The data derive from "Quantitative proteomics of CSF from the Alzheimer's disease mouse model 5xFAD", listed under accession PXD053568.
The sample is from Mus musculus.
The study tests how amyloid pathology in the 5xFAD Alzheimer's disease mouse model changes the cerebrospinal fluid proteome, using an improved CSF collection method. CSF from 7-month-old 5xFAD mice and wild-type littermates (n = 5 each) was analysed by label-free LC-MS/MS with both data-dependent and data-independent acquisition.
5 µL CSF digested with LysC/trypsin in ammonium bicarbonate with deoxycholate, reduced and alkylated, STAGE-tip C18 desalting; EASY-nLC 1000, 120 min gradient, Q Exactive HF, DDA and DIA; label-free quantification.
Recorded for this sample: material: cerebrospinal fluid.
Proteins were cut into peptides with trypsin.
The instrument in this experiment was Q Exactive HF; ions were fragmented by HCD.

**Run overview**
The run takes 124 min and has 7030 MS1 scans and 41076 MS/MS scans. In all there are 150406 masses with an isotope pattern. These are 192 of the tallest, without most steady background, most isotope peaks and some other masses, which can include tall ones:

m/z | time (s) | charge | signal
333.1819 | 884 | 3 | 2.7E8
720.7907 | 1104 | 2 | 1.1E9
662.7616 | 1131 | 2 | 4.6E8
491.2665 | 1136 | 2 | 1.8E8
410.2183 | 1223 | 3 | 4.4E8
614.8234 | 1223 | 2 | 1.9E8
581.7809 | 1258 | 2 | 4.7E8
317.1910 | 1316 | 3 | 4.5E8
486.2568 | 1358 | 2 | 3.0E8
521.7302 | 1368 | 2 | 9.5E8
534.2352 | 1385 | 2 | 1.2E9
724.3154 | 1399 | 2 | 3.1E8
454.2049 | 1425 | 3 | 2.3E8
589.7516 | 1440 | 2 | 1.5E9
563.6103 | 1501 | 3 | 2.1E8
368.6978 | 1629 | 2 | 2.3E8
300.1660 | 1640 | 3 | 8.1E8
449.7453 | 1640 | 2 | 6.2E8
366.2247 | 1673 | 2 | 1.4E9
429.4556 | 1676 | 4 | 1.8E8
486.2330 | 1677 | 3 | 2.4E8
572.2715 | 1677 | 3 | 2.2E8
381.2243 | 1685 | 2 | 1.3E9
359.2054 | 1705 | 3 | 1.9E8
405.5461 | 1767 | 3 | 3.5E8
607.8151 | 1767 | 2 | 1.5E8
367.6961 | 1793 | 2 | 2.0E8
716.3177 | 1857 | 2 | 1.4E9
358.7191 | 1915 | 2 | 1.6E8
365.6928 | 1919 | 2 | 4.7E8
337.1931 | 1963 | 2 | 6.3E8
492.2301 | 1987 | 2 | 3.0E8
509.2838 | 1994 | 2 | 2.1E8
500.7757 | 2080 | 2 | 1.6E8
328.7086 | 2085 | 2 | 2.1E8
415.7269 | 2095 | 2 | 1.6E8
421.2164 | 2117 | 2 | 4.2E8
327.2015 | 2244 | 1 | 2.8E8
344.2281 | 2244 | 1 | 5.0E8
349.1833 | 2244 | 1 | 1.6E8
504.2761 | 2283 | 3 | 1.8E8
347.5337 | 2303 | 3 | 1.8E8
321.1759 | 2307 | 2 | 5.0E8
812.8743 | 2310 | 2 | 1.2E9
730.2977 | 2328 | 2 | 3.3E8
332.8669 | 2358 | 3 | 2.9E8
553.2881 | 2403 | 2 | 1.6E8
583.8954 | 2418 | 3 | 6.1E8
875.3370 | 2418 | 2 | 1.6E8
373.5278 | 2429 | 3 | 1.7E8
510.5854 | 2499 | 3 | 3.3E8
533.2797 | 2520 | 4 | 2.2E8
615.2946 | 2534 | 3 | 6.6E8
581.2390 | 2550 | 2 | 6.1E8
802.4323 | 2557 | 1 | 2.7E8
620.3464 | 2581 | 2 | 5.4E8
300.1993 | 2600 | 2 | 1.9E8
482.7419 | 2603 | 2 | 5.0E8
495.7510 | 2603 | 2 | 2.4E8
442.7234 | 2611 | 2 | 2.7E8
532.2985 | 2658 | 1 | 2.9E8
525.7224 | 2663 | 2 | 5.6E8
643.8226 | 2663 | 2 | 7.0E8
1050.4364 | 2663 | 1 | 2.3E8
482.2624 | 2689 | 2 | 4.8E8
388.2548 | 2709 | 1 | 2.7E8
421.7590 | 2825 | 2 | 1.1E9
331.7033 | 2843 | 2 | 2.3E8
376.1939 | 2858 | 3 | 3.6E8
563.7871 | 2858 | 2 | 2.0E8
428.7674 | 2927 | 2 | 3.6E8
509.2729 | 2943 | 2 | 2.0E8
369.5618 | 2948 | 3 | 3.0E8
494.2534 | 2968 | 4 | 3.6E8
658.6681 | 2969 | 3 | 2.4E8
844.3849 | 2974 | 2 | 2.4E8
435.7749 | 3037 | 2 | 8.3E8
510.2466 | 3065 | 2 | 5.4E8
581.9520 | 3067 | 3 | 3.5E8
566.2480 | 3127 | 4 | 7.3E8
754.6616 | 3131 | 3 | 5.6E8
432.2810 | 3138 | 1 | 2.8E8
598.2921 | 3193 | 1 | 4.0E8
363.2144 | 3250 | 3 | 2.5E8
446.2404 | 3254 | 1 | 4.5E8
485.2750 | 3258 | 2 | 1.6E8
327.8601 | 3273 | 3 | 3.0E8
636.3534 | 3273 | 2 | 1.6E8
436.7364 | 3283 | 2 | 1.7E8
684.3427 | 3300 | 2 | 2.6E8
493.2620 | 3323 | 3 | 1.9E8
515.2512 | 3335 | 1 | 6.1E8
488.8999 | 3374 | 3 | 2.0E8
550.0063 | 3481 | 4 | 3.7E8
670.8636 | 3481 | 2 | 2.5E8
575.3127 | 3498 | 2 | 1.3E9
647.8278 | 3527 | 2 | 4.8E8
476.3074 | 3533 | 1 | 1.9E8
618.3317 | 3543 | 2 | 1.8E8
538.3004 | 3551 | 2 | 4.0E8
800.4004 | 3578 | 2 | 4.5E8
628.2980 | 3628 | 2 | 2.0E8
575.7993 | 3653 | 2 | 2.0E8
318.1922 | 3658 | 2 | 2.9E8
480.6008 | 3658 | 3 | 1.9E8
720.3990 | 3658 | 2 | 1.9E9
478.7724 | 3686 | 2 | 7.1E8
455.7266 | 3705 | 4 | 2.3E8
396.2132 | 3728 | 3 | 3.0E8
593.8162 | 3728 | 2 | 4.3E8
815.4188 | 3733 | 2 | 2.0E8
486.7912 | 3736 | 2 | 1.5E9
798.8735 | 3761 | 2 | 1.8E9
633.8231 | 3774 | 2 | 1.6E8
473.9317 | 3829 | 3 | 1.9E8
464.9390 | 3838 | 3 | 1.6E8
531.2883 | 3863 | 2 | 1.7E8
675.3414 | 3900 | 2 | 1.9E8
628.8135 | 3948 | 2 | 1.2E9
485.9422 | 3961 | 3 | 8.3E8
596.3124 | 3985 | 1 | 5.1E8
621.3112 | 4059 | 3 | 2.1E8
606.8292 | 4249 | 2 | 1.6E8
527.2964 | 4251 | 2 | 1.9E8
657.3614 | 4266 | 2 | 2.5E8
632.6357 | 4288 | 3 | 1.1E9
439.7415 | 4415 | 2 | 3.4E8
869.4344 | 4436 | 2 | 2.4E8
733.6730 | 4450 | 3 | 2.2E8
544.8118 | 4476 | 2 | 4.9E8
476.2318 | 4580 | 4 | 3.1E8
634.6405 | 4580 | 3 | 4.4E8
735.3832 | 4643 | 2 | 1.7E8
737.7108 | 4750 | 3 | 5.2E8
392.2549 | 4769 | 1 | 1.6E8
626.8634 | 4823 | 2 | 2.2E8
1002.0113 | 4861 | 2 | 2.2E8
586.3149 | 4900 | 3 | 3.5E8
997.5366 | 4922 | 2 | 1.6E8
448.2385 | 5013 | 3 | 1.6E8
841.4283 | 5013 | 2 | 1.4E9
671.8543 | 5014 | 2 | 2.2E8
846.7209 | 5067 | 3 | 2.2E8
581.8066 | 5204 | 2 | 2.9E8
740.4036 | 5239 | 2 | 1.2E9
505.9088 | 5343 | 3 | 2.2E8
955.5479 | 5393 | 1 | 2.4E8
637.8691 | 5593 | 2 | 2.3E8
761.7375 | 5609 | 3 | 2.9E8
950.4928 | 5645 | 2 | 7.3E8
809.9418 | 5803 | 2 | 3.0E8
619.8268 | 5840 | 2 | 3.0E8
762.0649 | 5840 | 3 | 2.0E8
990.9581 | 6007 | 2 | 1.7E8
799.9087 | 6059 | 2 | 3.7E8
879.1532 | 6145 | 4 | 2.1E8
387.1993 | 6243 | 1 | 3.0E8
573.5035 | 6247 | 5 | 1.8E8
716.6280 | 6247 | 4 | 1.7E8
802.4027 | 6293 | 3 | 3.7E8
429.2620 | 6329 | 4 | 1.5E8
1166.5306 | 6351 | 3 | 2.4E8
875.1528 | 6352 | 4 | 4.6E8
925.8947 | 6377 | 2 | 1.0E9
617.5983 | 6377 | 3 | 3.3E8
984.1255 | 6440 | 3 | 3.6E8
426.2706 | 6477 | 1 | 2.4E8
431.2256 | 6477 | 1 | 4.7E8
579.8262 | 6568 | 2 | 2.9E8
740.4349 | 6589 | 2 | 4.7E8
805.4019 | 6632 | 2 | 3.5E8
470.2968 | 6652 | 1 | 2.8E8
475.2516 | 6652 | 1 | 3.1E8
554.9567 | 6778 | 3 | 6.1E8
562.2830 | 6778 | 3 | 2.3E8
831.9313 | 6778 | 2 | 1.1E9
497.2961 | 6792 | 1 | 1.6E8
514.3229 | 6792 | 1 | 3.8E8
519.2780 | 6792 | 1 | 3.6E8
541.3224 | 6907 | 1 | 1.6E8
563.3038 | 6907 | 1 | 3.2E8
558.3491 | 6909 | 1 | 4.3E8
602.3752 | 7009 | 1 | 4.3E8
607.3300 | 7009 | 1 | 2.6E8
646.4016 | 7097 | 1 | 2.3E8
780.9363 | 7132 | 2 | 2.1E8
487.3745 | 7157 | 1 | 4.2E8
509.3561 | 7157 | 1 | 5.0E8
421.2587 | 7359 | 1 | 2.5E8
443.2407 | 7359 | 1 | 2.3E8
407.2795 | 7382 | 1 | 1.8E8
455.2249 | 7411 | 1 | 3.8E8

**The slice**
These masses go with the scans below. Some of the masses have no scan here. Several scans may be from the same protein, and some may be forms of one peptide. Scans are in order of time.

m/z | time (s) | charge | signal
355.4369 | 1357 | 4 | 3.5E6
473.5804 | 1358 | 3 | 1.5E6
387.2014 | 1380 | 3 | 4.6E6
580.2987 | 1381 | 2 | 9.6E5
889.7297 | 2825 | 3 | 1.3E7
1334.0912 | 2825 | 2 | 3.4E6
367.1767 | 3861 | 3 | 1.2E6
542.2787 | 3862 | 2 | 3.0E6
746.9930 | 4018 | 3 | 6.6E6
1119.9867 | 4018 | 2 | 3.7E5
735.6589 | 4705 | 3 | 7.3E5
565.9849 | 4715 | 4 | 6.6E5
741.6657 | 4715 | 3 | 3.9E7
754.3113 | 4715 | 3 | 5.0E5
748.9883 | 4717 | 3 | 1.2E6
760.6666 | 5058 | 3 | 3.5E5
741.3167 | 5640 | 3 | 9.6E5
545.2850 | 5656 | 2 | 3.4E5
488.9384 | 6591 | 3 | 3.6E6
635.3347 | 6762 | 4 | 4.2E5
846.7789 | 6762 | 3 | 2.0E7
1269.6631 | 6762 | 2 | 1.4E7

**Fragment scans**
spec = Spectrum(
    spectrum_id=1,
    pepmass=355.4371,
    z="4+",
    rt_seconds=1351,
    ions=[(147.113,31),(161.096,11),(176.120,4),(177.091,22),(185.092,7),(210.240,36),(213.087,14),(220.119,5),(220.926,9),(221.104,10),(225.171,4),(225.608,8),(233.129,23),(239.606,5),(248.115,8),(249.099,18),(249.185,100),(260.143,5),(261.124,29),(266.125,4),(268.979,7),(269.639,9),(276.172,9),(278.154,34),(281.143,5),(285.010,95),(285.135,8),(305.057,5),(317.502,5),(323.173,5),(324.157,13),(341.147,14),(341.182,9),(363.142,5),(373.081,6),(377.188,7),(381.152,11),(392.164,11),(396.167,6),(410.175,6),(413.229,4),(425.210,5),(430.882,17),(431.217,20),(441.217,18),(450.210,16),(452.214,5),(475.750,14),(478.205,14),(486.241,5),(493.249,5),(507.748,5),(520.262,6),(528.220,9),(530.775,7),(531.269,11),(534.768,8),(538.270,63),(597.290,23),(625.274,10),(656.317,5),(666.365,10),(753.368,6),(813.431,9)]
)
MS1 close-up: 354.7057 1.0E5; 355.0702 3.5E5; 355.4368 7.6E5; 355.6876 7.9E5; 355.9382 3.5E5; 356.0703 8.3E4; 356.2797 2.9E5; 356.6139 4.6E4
Suggested sequence: KPDQHFKPYMK [0.99]
Protein: Autotaxin (Enpp2, Q9R1E6)
Labelled peaks:
y1: 147.113
y2: 278.154
y3: 441.217
y4: 538.270
y4 2+: 269.639
y5: 666.365
y6: 813.431
y7 2+: 475.750
y7 3+: 317.502
y9 2+: 597.290
y10 3+: 430.882
b3: 341.182
b6: 753.368
b6 2+: 377.188
y2-H2O: 260.143
y2-NH3: 261.124
y4-H2O: 520.262
y8-NH3 2+: 531.269
b3-H2O: 323.173
b3-NH3: 324.157
b4-NH3: 452.214
internal-PDQ: 341.147
internal-DQH: 381.152
internal-PYM: 392.164
internal-HFK: 413.229
internal-PDQH: 478.205
internal-DQHF: 528.220
internal-PDQHF: 625.274
y10 3+ 13C: 431.217

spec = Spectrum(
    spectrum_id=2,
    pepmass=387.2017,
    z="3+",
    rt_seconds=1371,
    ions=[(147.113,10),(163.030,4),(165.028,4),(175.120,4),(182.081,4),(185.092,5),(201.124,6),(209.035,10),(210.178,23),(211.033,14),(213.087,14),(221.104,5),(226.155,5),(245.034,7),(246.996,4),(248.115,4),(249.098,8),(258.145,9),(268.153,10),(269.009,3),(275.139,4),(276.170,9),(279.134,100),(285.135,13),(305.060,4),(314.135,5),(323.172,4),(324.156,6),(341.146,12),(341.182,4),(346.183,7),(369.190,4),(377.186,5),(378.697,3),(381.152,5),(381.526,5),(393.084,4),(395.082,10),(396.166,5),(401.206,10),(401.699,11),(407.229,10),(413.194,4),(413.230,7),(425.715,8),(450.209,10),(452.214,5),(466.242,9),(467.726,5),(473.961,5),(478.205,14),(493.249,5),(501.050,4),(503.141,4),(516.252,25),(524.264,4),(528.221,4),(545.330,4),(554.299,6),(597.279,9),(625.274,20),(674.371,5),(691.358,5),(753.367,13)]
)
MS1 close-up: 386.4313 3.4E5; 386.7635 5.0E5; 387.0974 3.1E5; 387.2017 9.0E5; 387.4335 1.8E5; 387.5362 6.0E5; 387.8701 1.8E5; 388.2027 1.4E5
Relative to scan 1, the neutral mass is about 259.14 Da lighter. The peaks in common include scan 1's b3, b6 and b6 2+. Shifted by that mass, divided by the ion's charge: that scan's y3 to 182.081 (y1 here), y4 to 279.134 (y2 here), y5 to 407.229 (y3 here), y6 to 554.299 (y4 here), y7 2+ to 346.183 (y5 2+ here).
Suggested sequence: KPDQHFKPY [0.99]
Protein: Autotaxin (Enpp2, Q9R1E6) (or a close relative)
Labelled peaks:
y1: 182.081
y2: 279.134
y3: 407.229
y4: 554.299
y5: 691.358
y5 2+: 346.183
y7 2+: 467.726
y8 2+: 516.252
b2: 226.155
b3: 341.182
b6: 753.367
b6 2+: 377.186
y6-NH3 2+: 401.699
b3-H2O: 323.172
b3-NH3: 324.156
b4-NH3: 452.214
p-NH3 3+: 381.526
internal-PDQ: 341.146
internal-DQH: 381.152
internal-QHF: 413.194
internal-HFK: 413.230
internal-PDQH: 478.205
internal-DQHF: 528.221
internal-PDQHF: 625.274

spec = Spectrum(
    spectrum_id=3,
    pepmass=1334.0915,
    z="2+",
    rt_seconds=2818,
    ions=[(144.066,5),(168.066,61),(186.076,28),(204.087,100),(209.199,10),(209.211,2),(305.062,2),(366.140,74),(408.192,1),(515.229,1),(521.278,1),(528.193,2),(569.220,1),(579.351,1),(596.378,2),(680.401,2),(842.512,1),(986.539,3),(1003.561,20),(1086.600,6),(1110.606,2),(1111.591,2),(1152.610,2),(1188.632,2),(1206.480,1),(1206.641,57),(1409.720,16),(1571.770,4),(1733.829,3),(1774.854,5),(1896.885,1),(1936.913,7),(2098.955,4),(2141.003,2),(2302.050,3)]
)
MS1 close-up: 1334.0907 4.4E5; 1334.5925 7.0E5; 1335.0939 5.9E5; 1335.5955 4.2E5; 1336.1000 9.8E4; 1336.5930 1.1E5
Suggested sequence: AIIAN[Glycan:HexNAc5Hex4]LTC[Carbamidomethyl]K [0.90]
Protein: Autotaxin (Enpp2, Q9R1E6)
Labelled peaks:
y3: 408.192
y4: 521.278
b6: 596.378
b6-NH3: 579.351
b7-NH3: 680.401
HexNAc fragment oxonium: 144.066
HexNAc-2H2O oxonium: 168.066
HexNAc-H2O oxonium: 186.076
HexNAc oxonium: 204.087
HexHexNAc oxonium: 366.140
Hex2HexNAc oxonium: 528.193
Y0: 1003.561
Y1: 1206.641
Y2: 1409.720
Y3: 1571.770
Y4: 1733.829

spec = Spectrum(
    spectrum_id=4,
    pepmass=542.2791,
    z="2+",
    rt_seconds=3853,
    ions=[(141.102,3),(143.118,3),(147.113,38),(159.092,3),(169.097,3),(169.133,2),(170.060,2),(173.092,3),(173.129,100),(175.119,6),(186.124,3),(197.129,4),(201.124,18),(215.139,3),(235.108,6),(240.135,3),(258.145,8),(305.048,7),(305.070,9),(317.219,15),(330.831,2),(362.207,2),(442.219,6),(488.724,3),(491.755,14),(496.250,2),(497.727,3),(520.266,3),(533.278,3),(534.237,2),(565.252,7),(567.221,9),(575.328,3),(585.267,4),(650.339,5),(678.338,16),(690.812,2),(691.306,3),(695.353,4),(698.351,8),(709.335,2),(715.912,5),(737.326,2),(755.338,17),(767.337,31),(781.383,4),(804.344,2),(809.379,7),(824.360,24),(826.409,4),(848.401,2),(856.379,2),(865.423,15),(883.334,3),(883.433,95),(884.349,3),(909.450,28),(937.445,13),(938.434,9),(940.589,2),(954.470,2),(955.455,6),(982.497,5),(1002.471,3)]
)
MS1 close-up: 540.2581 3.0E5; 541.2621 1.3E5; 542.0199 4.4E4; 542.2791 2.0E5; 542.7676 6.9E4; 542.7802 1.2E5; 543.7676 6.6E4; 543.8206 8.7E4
Suggested sequence: TVGQLMDGLK with a sodium ion in place of a proton (+21.982 Da); the site is not settled [0.90]
Protein: Autotaxin (Enpp2, Q9R1E6)
Labelled peaks:
y1: 147.113
y3: 317.219
y5: 585.267
y6: 698.351
y7: 826.409
y8: 883.433
y8 2+: 442.219
y9: 982.497
y9 2+: 491.755
b2: 201.124
b3: 258.145
b7: 767.337
b8: 824.360
b9: 937.445
y7-NH3: 809.379
y8-H2O: 865.423
b3-H2O: 240.135
a2: 173.129
a9: 909.450
p-H2O 2+: 533.278

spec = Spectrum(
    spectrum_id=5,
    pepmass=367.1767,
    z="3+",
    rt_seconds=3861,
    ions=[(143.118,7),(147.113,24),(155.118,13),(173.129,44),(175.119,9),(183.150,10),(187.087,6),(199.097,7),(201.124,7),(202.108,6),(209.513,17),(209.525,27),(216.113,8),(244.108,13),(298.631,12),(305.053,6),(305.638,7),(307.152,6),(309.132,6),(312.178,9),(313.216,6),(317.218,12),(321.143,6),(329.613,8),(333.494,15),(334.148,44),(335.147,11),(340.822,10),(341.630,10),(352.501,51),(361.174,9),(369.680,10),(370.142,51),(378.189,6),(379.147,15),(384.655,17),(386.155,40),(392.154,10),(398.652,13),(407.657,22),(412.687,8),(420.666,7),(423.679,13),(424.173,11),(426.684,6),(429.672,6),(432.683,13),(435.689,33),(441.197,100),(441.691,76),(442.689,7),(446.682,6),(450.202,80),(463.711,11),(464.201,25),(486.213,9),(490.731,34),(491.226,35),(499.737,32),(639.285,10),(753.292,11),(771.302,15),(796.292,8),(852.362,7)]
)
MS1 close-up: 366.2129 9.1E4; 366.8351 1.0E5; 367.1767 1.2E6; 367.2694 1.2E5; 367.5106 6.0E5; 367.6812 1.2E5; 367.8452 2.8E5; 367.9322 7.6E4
Suggested sequence: not identified

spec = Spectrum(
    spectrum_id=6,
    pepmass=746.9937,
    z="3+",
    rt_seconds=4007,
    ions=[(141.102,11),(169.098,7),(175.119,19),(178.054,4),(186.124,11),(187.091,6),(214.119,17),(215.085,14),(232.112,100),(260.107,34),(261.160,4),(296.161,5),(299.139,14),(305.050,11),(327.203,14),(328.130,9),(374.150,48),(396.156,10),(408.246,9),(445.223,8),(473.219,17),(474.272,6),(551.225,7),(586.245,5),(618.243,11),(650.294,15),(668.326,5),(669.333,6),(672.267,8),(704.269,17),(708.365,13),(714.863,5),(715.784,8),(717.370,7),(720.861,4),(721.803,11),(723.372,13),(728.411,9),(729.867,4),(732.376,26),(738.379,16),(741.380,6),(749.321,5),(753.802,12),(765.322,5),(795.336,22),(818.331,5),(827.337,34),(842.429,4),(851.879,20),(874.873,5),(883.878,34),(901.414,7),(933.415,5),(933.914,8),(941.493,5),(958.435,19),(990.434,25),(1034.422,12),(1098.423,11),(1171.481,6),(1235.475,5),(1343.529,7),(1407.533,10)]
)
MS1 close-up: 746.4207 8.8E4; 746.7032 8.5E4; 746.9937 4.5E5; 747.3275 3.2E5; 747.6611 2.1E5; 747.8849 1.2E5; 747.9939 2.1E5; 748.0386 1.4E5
Suggested sequence: C[Carbamidomethyl]VNVIFVGDHGM[Oxidation]EDVTC[Carbamidomethyl]DR [0.99]
Protein: Autotaxin (Enpp2, Q9R1E6)
Labelled peaks:
y1: 175.119
y4: 551.225
y5: 650.294
y6: 765.322
y9: 1098.423
y10: 1235.475
y10 2+: 618.243
y12: 1407.533
y12 2+: 704.269
y13 2+: 753.802
y14 2+: 827.337
y15 2+: 883.878
y16 2+: 933.415
y17 2+: 990.434
b2: 260.107
b3: 374.150
b4: 473.219
b14 2+: 795.336
y9-CH4SO: 1034.422
y10-CH4SO: 1171.481
y10-CH4SO 2+: 586.245
y12-CH4SO: 1343.529
y12-CH4SO 2+: 672.267
y13-CH4SO 2+: 721.803
y14-H2O 2+: 818.331
y15-CH4SO 2+: 851.879
y15-H2O 2+: 874.873
y16-CH4SO 2+: 901.414
y17-CH4SO 2+: 958.435
a2: 232.112
a4: 445.223
internal-VN-CO: 186.124
internal-VN: 214.119
internal-IF: 261.160
internal-NVI: 327.203
internal-NVIF: 474.272
y16 2+ 13C: 933.914

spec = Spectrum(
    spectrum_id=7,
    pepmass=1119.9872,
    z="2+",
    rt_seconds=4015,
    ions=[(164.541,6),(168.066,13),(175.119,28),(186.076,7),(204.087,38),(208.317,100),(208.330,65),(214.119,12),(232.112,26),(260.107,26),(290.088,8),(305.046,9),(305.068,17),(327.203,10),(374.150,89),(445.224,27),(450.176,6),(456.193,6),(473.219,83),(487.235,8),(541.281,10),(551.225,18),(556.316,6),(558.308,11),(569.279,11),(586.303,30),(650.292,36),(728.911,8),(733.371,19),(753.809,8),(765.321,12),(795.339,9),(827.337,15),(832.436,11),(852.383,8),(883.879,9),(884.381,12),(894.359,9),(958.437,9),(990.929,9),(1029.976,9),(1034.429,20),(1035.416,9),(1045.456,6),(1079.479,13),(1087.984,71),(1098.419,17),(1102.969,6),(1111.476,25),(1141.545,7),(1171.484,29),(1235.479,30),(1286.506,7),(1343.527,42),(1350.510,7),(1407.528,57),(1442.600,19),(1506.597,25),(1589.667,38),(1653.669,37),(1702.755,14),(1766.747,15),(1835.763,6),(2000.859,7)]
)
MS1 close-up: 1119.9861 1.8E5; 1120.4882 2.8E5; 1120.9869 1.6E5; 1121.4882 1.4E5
Same neutral mass as scan 6, at another charge and at about the same time. The peaks in common include that scan's y5, y6, y9, y10, y12, y13 2+, y14 2+ and y15 2+.
Suggested sequence: C[Carbamidomethyl]VNVIFVGDHGM[Oxidation]EDVTC[Carbamidomethyl]DR [0.99]
Protein: Autotaxin (Enpp2, Q9R1E6)
Labelled peaks:
y1: 175.119
y3: 450.176
y4: 551.225
y5: 650.292
y6: 765.321
y7: 894.359
y9: 1098.419
y10: 1235.479
y11: 1350.510
y12: 1407.528
y13: 1506.597
y13 2+: 753.809
y14: 1653.669
y14 2+: 827.337
y15: 1766.747
y15 2+: 883.879
b2: 260.107
b3: 374.150
b4: 473.219
b5: 586.303
b6: 733.371
b7: 832.436
b10: 1141.545
b14: 1589.667
b14 2+: 795.339
y9-CH4SO: 1034.429
y10-CH4SO: 1171.484
y11-CH4SO: 1286.506
y12-CH4SO: 1343.527
y13-CH4SO: 1442.600
y15-CH4SO: 1702.755
b4-NH3: 456.193
b5-NH3: 569.279
b18-CH4SO: 2000.859
a2: 232.112
a4: 445.224
a5: 558.308
p-CH4SO 2+: 1087.984
p-NH3 2+: 1111.476
internal-VN: 214.119
internal-NVI: 327.203
y15 2+ 13C: 884.381

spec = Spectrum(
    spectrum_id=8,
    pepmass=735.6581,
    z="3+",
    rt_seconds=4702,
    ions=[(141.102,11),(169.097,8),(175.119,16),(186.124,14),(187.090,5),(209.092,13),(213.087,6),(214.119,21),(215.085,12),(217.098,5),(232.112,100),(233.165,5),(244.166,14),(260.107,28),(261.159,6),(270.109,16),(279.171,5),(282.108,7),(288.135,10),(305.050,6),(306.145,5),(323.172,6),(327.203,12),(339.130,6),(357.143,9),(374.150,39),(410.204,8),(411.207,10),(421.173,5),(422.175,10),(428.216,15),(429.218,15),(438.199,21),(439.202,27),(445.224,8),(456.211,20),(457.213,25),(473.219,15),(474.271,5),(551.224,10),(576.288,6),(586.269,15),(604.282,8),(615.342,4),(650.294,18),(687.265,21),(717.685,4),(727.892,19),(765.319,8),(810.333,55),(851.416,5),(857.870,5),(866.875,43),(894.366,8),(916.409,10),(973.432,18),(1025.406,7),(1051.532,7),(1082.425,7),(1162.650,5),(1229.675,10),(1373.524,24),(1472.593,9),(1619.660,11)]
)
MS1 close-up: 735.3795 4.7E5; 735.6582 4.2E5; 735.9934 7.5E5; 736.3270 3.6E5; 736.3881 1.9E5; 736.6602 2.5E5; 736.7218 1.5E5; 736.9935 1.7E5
Against scan 6, this peptide measures about 34.01 Da lighter. Shared peaks include scan 6's b2, b3, b4, y1, y4, y5 and y6. Moved by the same mass, divided by the ion's charge: that scan's y12 to 1373.524, y12 2+ to 687.265, y14 2+ to 810.333, y15 2+ to 866.875, y16 2+ to 916.409.
Suggested sequence: C[Carbamidomethyl]VNVIFVGD[Dehydrated]HGMEDVTC[Carbamidomethyl]DR [0.85]
Protein: Autotaxin (Enpp2, Q9R1E6)
Labelled peaks:
y1: 175.119
y4: 551.224
y5: 650.294
y6: 765.319
y7: 894.366
y8: 1025.406
y9: 1082.425
y12: 1373.524
y12 2+: 687.265
y13: 1472.593
y14: 1619.660
y14 2+: 810.333
y15 2+: 866.875
y16 2+: 916.409
y17 2+: 973.432
b2: 260.107
b3: 374.150
b4: 473.219
y15-H2O 2+: 857.870
a2: 232.112
a4: 445.224
internal-VN-CO: 186.124
internal-VN: 214.119
internal-IF-CO: 233.165
internal-IF: 261.159
internal-NVI: 327.203
internal-NVIF: 474.271

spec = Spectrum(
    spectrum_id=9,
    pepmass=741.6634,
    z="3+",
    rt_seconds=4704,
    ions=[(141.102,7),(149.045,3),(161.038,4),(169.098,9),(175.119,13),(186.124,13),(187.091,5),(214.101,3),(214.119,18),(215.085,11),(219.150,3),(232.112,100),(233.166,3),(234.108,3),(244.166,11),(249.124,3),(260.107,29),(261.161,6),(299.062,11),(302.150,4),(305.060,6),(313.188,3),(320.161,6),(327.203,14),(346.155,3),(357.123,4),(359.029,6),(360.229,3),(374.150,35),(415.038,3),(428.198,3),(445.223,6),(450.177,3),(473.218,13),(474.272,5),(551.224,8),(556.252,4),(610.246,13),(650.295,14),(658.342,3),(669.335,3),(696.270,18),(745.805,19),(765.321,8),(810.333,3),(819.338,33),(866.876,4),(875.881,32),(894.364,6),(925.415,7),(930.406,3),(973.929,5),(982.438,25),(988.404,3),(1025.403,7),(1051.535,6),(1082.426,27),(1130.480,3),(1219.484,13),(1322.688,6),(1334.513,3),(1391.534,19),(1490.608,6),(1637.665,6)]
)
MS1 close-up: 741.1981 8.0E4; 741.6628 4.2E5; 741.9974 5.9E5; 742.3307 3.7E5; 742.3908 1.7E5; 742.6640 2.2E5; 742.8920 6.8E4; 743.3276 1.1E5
Relative to scan 6, the neutral mass is about 15.99 Da lighter. Recurring here: that scan's b2, b3, b4, y1, y4, y5 and y6. Shifted by that mass, divided by the ion's charge: scan 6's y9 to 1082.426, y10 to 1219.484, y10 2+ to 610.246, y12 to 1391.534, y12 2+ to 696.270.
Suggested sequence: C[Carbamidomethyl]VNVIFVGDHGMEDVTC[Carbamidomethyl]DR [0.99]
Protein: Autotaxin (Enpp2, Q9R1E6)
Labelled peaks:
y1: 175.119
y3: 450.177
y4: 551.224
y5: 650.295
y6: 765.321
y7: 894.364
y8: 1025.403
y9: 1082.426
y10: 1219.484
y10 2+: 610.246
y11: 1334.513
y12: 1391.534
y12 2+: 696.270
y13: 1490.608
y13 2+: 745.805
y14: 1637.665
y14 2+: 819.338
y15 2+: 875.881
y16 2+: 925.415
y17 2+: 982.438
b2: 260.107
b3: 374.150
b4: 473.218
y14-H2O 2+: 810.333
y15-H2O 2+: 866.876
y17-NH3 2+: 973.929
b3-NH3: 357.123
a2: 232.112
a3: 346.155
a4: 445.223
internal-VN-CO: 186.124
internal-VN: 214.119
internal-IF-CO: 233.166
internal-IF: 261.161
internal-VNV: 313.188
internal-NVI: 327.203
internal-VIF: 360.229
internal-NVIF: 474.272

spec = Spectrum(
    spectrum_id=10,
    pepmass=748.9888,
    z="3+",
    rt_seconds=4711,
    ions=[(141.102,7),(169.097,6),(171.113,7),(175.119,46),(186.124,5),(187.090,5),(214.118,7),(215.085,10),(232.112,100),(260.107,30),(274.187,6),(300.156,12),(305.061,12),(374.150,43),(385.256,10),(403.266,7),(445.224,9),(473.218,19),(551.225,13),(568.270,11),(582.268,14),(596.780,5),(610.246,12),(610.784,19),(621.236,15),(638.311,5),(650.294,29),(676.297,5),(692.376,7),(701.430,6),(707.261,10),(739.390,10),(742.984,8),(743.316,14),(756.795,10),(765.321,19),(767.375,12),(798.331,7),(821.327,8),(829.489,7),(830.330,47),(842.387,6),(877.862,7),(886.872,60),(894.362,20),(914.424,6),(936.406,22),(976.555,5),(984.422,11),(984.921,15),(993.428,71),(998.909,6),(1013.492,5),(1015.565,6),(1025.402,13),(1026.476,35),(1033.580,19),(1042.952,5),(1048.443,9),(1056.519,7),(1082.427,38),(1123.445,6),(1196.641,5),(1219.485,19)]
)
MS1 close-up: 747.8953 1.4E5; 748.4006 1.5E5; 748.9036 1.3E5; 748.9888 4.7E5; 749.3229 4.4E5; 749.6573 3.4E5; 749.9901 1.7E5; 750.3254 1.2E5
Against scan 9, this peptide measures about 21.98 Da heavier. The peaks in common include scan 9's y4, y5, y6, y7, y8, y9, y10 and y10 2+. Shifted by that mass, divided by the ion's charge: scan 9's y12 2+ to 707.261, y13 2+ to 756.795, y14 2+ to 830.330, y15 2+ to 886.872, y16 2+ to 936.406.
Suggested sequence: C[Carbamidomethyl]VNVIFVGDHGMEDVTC[Carbamidomethyl]DR + a sodium ion in place of a proton (+21.982 Da) (site open) [0.90]
Protein: Autotaxin (Enpp2, Q9R1E6)
Labelled peaks:
y1: 175.119
y4: 551.225
y5: 650.294
y6: 765.321
y7: 894.362
y8: 1025.402
y9: 1082.427
y10: 1219.485
y10 2+: 610.246
y12 2+: 707.261
y13 2+: 756.795
y14 2+: 830.330
y15 2+: 886.872
y16 2+: 936.406
y17 2+: 993.428
y18 2+: 1042.952
b2: 260.107
b3: 374.150
b4: 473.218
b9: 1026.476
b10 2+: 582.268
b11 2+: 610.784
b12 2+: 676.297
b14 2+: 798.331
y14-H2O 2+: 821.327
y15-H2O 2+: 877.862
y17-H2O 2+: 984.422
y17-NH3 2+: 984.921
a2: 232.112
a4: 445.224
p-H2O 3+: 742.984
p-NH3 3+: 743.316
internal-VN-CO: 186.124
internal-VN: 214.118

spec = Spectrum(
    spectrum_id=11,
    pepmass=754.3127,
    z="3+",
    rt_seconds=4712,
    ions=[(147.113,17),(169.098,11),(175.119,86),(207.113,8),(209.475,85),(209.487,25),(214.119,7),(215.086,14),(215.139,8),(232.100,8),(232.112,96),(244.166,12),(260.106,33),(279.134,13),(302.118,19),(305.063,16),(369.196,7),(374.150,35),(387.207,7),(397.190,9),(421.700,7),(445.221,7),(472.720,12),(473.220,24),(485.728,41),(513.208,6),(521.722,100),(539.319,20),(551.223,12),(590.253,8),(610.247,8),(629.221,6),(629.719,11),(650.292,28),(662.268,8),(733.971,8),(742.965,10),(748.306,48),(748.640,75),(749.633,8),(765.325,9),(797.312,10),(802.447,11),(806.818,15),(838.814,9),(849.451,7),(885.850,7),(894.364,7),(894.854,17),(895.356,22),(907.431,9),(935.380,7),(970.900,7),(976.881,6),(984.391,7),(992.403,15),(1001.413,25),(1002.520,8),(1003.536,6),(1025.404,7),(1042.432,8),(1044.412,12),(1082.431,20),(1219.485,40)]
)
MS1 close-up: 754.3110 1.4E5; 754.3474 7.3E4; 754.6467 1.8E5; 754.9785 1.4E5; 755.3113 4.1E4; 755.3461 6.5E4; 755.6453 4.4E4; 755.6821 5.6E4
Relative to scan 9, the neutral mass is about 37.95 Da heavier. Recurring here: that scan's y4, y5, y6, y7, y8, y9, y10 and y10 2+. Shifted by that mass, divided by the ion's charge: that scan's y15 2+ to 894.854, y17 2+ to 1001.413.
Suggested sequence: C[Carbamidomethyl]VNVIFVGDHGMEDVTC[Carbamidomethyl]DR with a potassium ion in place of a proton (+37.956 Da) (unlocalised) [0.90]
Protein: Autotaxin (Enpp2, Q9R1E6)
Labelled peaks:
y1: 175.119
y4: 551.223
y5: 650.292
y6: 765.325
y7: 894.364
y8: 1025.404
y8 2+: 513.208
y9: 1082.431
y10: 1219.485
y10 2+: 610.247
y15 2+: 894.854
y17 2+: 1001.413
b2: 260.106
b3: 374.150
b4: 473.220
b9: 1042.432
b10 2+: 590.253
y15-H2O 2+: 885.850
y16-H2O 2+: 935.380
y17-H2O 2+: 992.403
b14-H2O 2+: 797.312
a2: 232.112
a4: 445.221
p-H2O 3+: 748.306
p-NH3 3+: 748.640
internal-VN: 214.119
y15 2+ 13C: 895.356

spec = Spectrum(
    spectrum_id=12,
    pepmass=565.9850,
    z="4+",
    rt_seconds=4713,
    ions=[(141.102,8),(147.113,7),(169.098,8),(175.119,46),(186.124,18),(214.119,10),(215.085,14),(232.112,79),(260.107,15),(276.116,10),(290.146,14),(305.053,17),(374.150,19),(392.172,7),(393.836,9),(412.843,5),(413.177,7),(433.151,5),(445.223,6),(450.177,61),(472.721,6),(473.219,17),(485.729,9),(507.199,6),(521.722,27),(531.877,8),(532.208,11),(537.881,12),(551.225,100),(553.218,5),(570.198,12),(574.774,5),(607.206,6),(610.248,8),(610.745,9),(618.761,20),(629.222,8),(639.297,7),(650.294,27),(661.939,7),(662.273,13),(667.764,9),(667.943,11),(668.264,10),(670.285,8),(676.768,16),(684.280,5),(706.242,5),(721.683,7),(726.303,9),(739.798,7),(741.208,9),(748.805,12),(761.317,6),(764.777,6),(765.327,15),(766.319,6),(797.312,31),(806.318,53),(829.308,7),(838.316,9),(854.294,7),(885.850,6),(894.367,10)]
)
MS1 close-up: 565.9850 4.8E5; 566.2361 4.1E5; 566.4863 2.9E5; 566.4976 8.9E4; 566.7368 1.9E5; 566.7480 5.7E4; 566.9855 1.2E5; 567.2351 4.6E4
Compared with scan 9, the neutral mass is about 37.94 Da heavier. The peaks in common include scan 9's b4, y1, y3, y4, y5, y6, y7 and y10 2+. Moved by the same mass, divided by the ion's charge: that scan's y13 2+ to 764.777, y14 2+ to 838.316.
Suggested sequence: C[Carbamidomethyl]VNVIFVGDHGMEDVTC[Carbamidomethyl]DR + a calcium ion in place of two protons (+37.947 Da) (site open) [0.90]
Protein: Autotaxin (Enpp2, Q9R1E6)
Labelled peaks:
y1: 175.119
y2: 290.146
y3: 450.177
y4: 551.225
y4 2+: 276.116
y5: 650.294
y6: 765.327
y7: 894.367
y10 2+: 610.248
y13 2+: 764.777
y14 2+: 838.316
y17 3+: 667.943
b2: 260.107
b3: 374.150
b4: 473.219
b11 2+: 618.761
b12 2+: 684.280
b13 2+: 748.805
b14 2+: 806.318
y3-NH3: 433.151
y12-H2O 2+: 706.242
y14-H2O 2+: 829.308
y15-H2O 2+: 885.850
b13-H2O 2+: 739.798
b14-H2O 2+: 797.312
a2: 232.112
a4: 445.223
internal-VN-CO: 186.124
internal-VN: 214.119
y10 2+ 13C: 610.745

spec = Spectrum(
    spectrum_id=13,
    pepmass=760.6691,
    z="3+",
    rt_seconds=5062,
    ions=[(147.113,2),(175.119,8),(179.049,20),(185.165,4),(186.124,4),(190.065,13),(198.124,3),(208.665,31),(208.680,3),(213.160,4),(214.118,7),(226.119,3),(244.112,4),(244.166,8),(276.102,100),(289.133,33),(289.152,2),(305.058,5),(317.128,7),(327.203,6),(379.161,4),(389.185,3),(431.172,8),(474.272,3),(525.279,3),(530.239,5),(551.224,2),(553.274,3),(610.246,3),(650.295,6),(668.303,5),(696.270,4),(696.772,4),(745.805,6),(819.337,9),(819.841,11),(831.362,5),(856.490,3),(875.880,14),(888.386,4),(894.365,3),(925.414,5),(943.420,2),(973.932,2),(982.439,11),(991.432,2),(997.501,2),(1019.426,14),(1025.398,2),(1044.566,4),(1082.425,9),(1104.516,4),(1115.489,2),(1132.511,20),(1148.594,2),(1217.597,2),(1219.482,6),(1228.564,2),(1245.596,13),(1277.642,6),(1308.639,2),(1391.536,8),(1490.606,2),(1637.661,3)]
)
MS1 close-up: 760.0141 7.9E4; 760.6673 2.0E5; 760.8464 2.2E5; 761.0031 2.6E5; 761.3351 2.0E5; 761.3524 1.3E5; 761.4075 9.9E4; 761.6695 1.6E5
Against scan 9, the neutral mass is about 57.02 Da heavier. Shared peaks include scan 9's y12 2+, y13, y13 2+, y14, y14 2+, y15 2+, y16 2+ and y17 2+. Moved by the same mass: that scan's b2 to 317.128, b3 to 431.172, b4 to 530.239.
Suggested sequence: [Carbamidomethyl]-C[Carbamidomethyl]VNVIFVGDHGMEDVTC[Carbamidomethyl]DR [0.70]
Protein: Autotaxin (Enpp2, Q9R1E6), if the peptide is right
Labelled peaks:
y1: 175.119
y4: 551.224
y5: 650.295
y7: 894.365
y8: 1025.398
y9: 1082.425
y10: 1219.482
y10 2+: 610.246
y12: 1391.536
y12 2+: 696.270
y13: 1490.606
y13 2+: 745.805
y14: 1637.661
y14 2+: 819.337
y15 2+: 875.880
y16 2+: 925.414
y17 2+: 982.439
b2: 317.128
b3: 431.172
b4: 530.239
y17-NH3 2+: 973.932
a1: 190.065
a2: 289.133
internal-NVI: 327.203
internal-NVIF: 474.272
y12 2+ 13C: 696.772
y14 2+ 13C: 819.841

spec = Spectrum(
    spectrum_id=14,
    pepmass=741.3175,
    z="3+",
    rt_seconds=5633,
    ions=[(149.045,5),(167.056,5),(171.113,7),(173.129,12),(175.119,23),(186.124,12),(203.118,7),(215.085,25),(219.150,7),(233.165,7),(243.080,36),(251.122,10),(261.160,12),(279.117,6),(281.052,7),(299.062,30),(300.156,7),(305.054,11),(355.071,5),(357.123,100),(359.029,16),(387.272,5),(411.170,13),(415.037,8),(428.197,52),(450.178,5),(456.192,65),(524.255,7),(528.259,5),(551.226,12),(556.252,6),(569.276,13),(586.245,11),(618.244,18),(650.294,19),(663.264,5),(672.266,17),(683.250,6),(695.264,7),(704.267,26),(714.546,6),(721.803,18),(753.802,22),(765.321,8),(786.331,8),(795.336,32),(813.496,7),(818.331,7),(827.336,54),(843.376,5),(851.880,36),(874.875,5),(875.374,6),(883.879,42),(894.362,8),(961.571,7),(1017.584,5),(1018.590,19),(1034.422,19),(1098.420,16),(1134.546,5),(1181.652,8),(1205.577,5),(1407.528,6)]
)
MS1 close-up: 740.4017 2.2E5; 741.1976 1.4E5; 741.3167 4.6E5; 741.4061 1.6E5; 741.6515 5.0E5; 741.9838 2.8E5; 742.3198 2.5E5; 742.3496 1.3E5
Relative to scan 6, this peptide measures about 17.03 Da lighter. Recurring here: scan 6's y6, y9, y10 2+, y12, y12 2+, y13 2+, y14 2+ and y15 2+. Moved by the same mass: scan 6's b2 to 243.080, b3 to 357.123, b4 to 456.192.
Suggested sequence: C[Pyro-carbamidomethyl]VNVIFVGDHGM[Oxidation]EDVTC[Carbamidomethyl]DR [0.75]
Protein: Autotaxin (Enpp2, Q9R1E6), if the peptide is right
Labelled peaks:
y1: 175.119
y3: 450.178
y4: 551.226
y5: 650.294
y6: 765.321
y7: 894.362
y9: 1098.420
y10 2+: 618.244
y12: 1407.528
y12 2+: 704.267
y13 2+: 753.802
y14 2+: 827.336
y15 2+: 883.879
b2: 243.080
b3: 357.123
b4: 456.192
b5: 569.276
y9-CH4SO: 1034.422
y10-CH4SO 2+: 586.245
y12-CH4SO 2+: 672.266
y12-H2O 2+: 695.264
y13-CH4SO 2+: 721.803
y14-CH4SO 2+: 795.336
y14-H2O 2+: 818.331
y15-CH4SO 2+: 851.880
y15-H2O 2+: 874.875
a2: 215.085
a4: 428.197
internal-IF-CO: 233.165
internal-IF: 261.160
y15-H2O 2+ 13C: 875.374

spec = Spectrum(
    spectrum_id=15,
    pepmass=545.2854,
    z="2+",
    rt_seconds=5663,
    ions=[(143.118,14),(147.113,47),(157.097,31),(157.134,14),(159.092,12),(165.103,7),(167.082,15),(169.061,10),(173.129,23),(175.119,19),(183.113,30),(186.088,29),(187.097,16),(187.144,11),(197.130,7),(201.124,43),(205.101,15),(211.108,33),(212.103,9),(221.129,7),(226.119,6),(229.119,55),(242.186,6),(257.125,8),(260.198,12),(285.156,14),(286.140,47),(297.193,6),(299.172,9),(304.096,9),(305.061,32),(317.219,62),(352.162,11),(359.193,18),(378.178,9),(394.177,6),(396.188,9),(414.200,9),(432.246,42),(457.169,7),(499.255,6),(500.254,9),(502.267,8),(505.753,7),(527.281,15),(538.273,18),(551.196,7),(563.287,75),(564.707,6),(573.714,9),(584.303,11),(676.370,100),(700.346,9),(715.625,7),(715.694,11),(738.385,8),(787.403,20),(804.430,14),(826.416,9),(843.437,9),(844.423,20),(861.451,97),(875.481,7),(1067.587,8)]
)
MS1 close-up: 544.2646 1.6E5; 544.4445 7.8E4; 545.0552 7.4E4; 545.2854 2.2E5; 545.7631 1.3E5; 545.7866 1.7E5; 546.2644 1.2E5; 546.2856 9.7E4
Suggested sequence: [Formyl]-TVGQLMDGLK [0.80]; or T[Formyl]VGQLMDGLK [0.05]
Protein: Autotaxin (Enpp2, Q9R1E6)
Labelled peaks for the leading candidate:
y1: 147.113
y2: 260.198
y3: 317.219
y4: 432.246
y5: 563.287
y6: 676.370
y7: 804.430
y8: 861.451
b2: 229.119
b3: 286.140
b4: 414.200
b5: 527.281
y2-H2O: 242.186
y7-NH3: 787.403
y8-H2O: 843.437
y8-NH3: 844.423
b2-H2O: 211.108
b4-H2O: 396.188
a2: 201.124
internal-VG: 157.097
internal-GQ: 186.088
internal-VGQ: 285.156
internal-GQL: 299.172
internal-MDG: 304.096

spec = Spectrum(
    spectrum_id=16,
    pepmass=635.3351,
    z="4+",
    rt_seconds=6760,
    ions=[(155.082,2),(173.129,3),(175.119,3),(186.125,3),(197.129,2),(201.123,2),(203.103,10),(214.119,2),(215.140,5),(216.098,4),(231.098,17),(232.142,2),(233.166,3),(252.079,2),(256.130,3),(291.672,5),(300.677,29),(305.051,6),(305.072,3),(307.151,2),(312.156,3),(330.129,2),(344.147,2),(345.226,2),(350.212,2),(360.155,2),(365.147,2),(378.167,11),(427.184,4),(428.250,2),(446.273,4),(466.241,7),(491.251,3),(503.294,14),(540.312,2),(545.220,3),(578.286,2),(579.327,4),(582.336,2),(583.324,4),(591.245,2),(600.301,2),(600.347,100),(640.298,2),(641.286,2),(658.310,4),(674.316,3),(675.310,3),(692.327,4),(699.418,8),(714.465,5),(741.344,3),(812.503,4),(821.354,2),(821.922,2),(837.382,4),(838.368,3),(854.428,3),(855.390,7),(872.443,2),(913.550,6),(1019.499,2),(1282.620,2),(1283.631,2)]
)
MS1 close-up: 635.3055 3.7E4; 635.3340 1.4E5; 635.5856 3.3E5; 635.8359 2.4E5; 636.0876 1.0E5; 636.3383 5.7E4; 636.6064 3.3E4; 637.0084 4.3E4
Suggested sequence: TEFLSNYLTNVDDITLVPGTLGR [0.99]
Protein: Autotaxin (Enpp2, Q9R1E6)
Labelled peaks:
y1: 175.119
y2: 232.142
y3: 345.226
y4: 446.273
y5: 503.294
y6: 600.347
y6 2+: 300.677
y7: 699.418
y7 2+: 350.212
y8: 812.503
y9: 913.550
b2: 231.098
b3: 378.167
b4: 491.251
b5: 578.286
b6: 692.327
b7: 855.390
y6-H2O: 582.336
y6-NH3: 583.324
y6-H2O 2+: 291.672
b3-H2O: 360.155
b6-H2O: 674.316
b7-H2O: 837.382
b7-NH3: 838.368
a2: 203.103
internal-PG: 155.082
internal-LS-CO: 173.129
internal-NV-CO: 186.125
internal-VP: 197.129
internal-LS: 201.123
internal-NV: 214.119
internal-LT: 215.140
internal-TN: 216.098
internal-PGT: 256.130
internal-VDD: 330.129
internal-DDI: 344.147
internal-SNY: 365.147
internal-LTNV: 428.250

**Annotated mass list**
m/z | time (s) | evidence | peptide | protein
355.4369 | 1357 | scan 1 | KPDQHFKPYMK | Enpp2
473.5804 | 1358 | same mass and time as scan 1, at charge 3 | KPDQHFKPYMK | Enpp2
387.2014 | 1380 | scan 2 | KPDQHFKPY | Enpp2 (or a close relative)
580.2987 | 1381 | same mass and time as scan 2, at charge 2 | KPDQHFKPY | Enpp2 (or a close relative)
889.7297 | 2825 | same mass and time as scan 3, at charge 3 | AIIAN[Glycan:HexNAc5Hex4]LTC[Carbamidomethyl]K | Enpp2
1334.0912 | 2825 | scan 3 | AIIAN[Glycan:HexNAc5Hex4]LTC[Carbamidomethyl]K | Enpp2
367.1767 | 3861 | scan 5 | unknown | -
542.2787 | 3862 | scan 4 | TVGQLMDGLK with a sodium ion in place of a proton (+21.982 Da) (unlocalised) | Enpp2
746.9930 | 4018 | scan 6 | C[Carbamidomethyl]VNVIFVGDHGM[Oxidation]EDVTC[Carbamidomethyl]DR | Enpp2
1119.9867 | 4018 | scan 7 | C[Carbamidomethyl]VNVIFVGDHGM[Oxidation]EDVTC[Carbamidomethyl]DR | Enpp2
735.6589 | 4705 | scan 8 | C[Carbamidomethyl]VNVIFVGD[Dehydrated]HGMEDVTC[Carbamidomethyl]DR | Enpp2
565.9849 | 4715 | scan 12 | C[Carbamidomethyl]VNVIFVGDHGMEDVTC[Carbamidomethyl]DR, carrying a calcium ion in place of two protons (+37.947 Da) at an undetermined site | Enpp2
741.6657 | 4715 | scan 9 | C[Carbamidomethyl]VNVIFVGDHGMEDVTC[Carbamidomethyl]DR | Enpp2
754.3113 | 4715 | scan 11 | C[Carbamidomethyl]VNVIFVGDHGMEDVTC[Carbamidomethyl]DR + a potassium ion in place of a proton (+37.956 Da) (site open) | Enpp2
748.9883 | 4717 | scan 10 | C[Carbamidomethyl]VNVIFVGDHGMEDVTC[Carbamidomethyl]DR + a sodium ion in place of a proton (+21.982 Da) (site open) | Enpp2
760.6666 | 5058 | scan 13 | [Carbamidomethyl]-C[Carbamidomethyl]VNVIFVGDHGMEDVTC[Carbamidomethyl]DR (uncertain) | Enpp2, if the peptide is right
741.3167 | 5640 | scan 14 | C[Pyro-carbamidomethyl]VNVIFVGDHGM[Oxidation]EDVTC[Carbamidomethyl]DR (uncertain) | Enpp2, if the peptide is right
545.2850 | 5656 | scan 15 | [Formyl]-TVGQLMDGLK (site uncertain) | Enpp2
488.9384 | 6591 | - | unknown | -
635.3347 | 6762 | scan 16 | TEFLSNYLTNVDDITLVPGTLGR | Enpp2
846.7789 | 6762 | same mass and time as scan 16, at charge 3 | TEFLSNYLTNVDDITLVPGTLGR | Enpp2
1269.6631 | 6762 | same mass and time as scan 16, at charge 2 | TEFLSNYLTNVDDITLVPGTLGR | Enpp2

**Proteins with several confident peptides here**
- Scans 1, 2, 3, 4, 6, 7, 8, 9, 10, 11, 12, 15 and 16: 6 peptides of Autotaxin (Enpp2, Q9R1E6). These scans cover residues 334-343, 350-391 and 406-425 of its 862 residues. 1 of the peptides could also come from a close relative. Scans 13 and 14 may belong here too.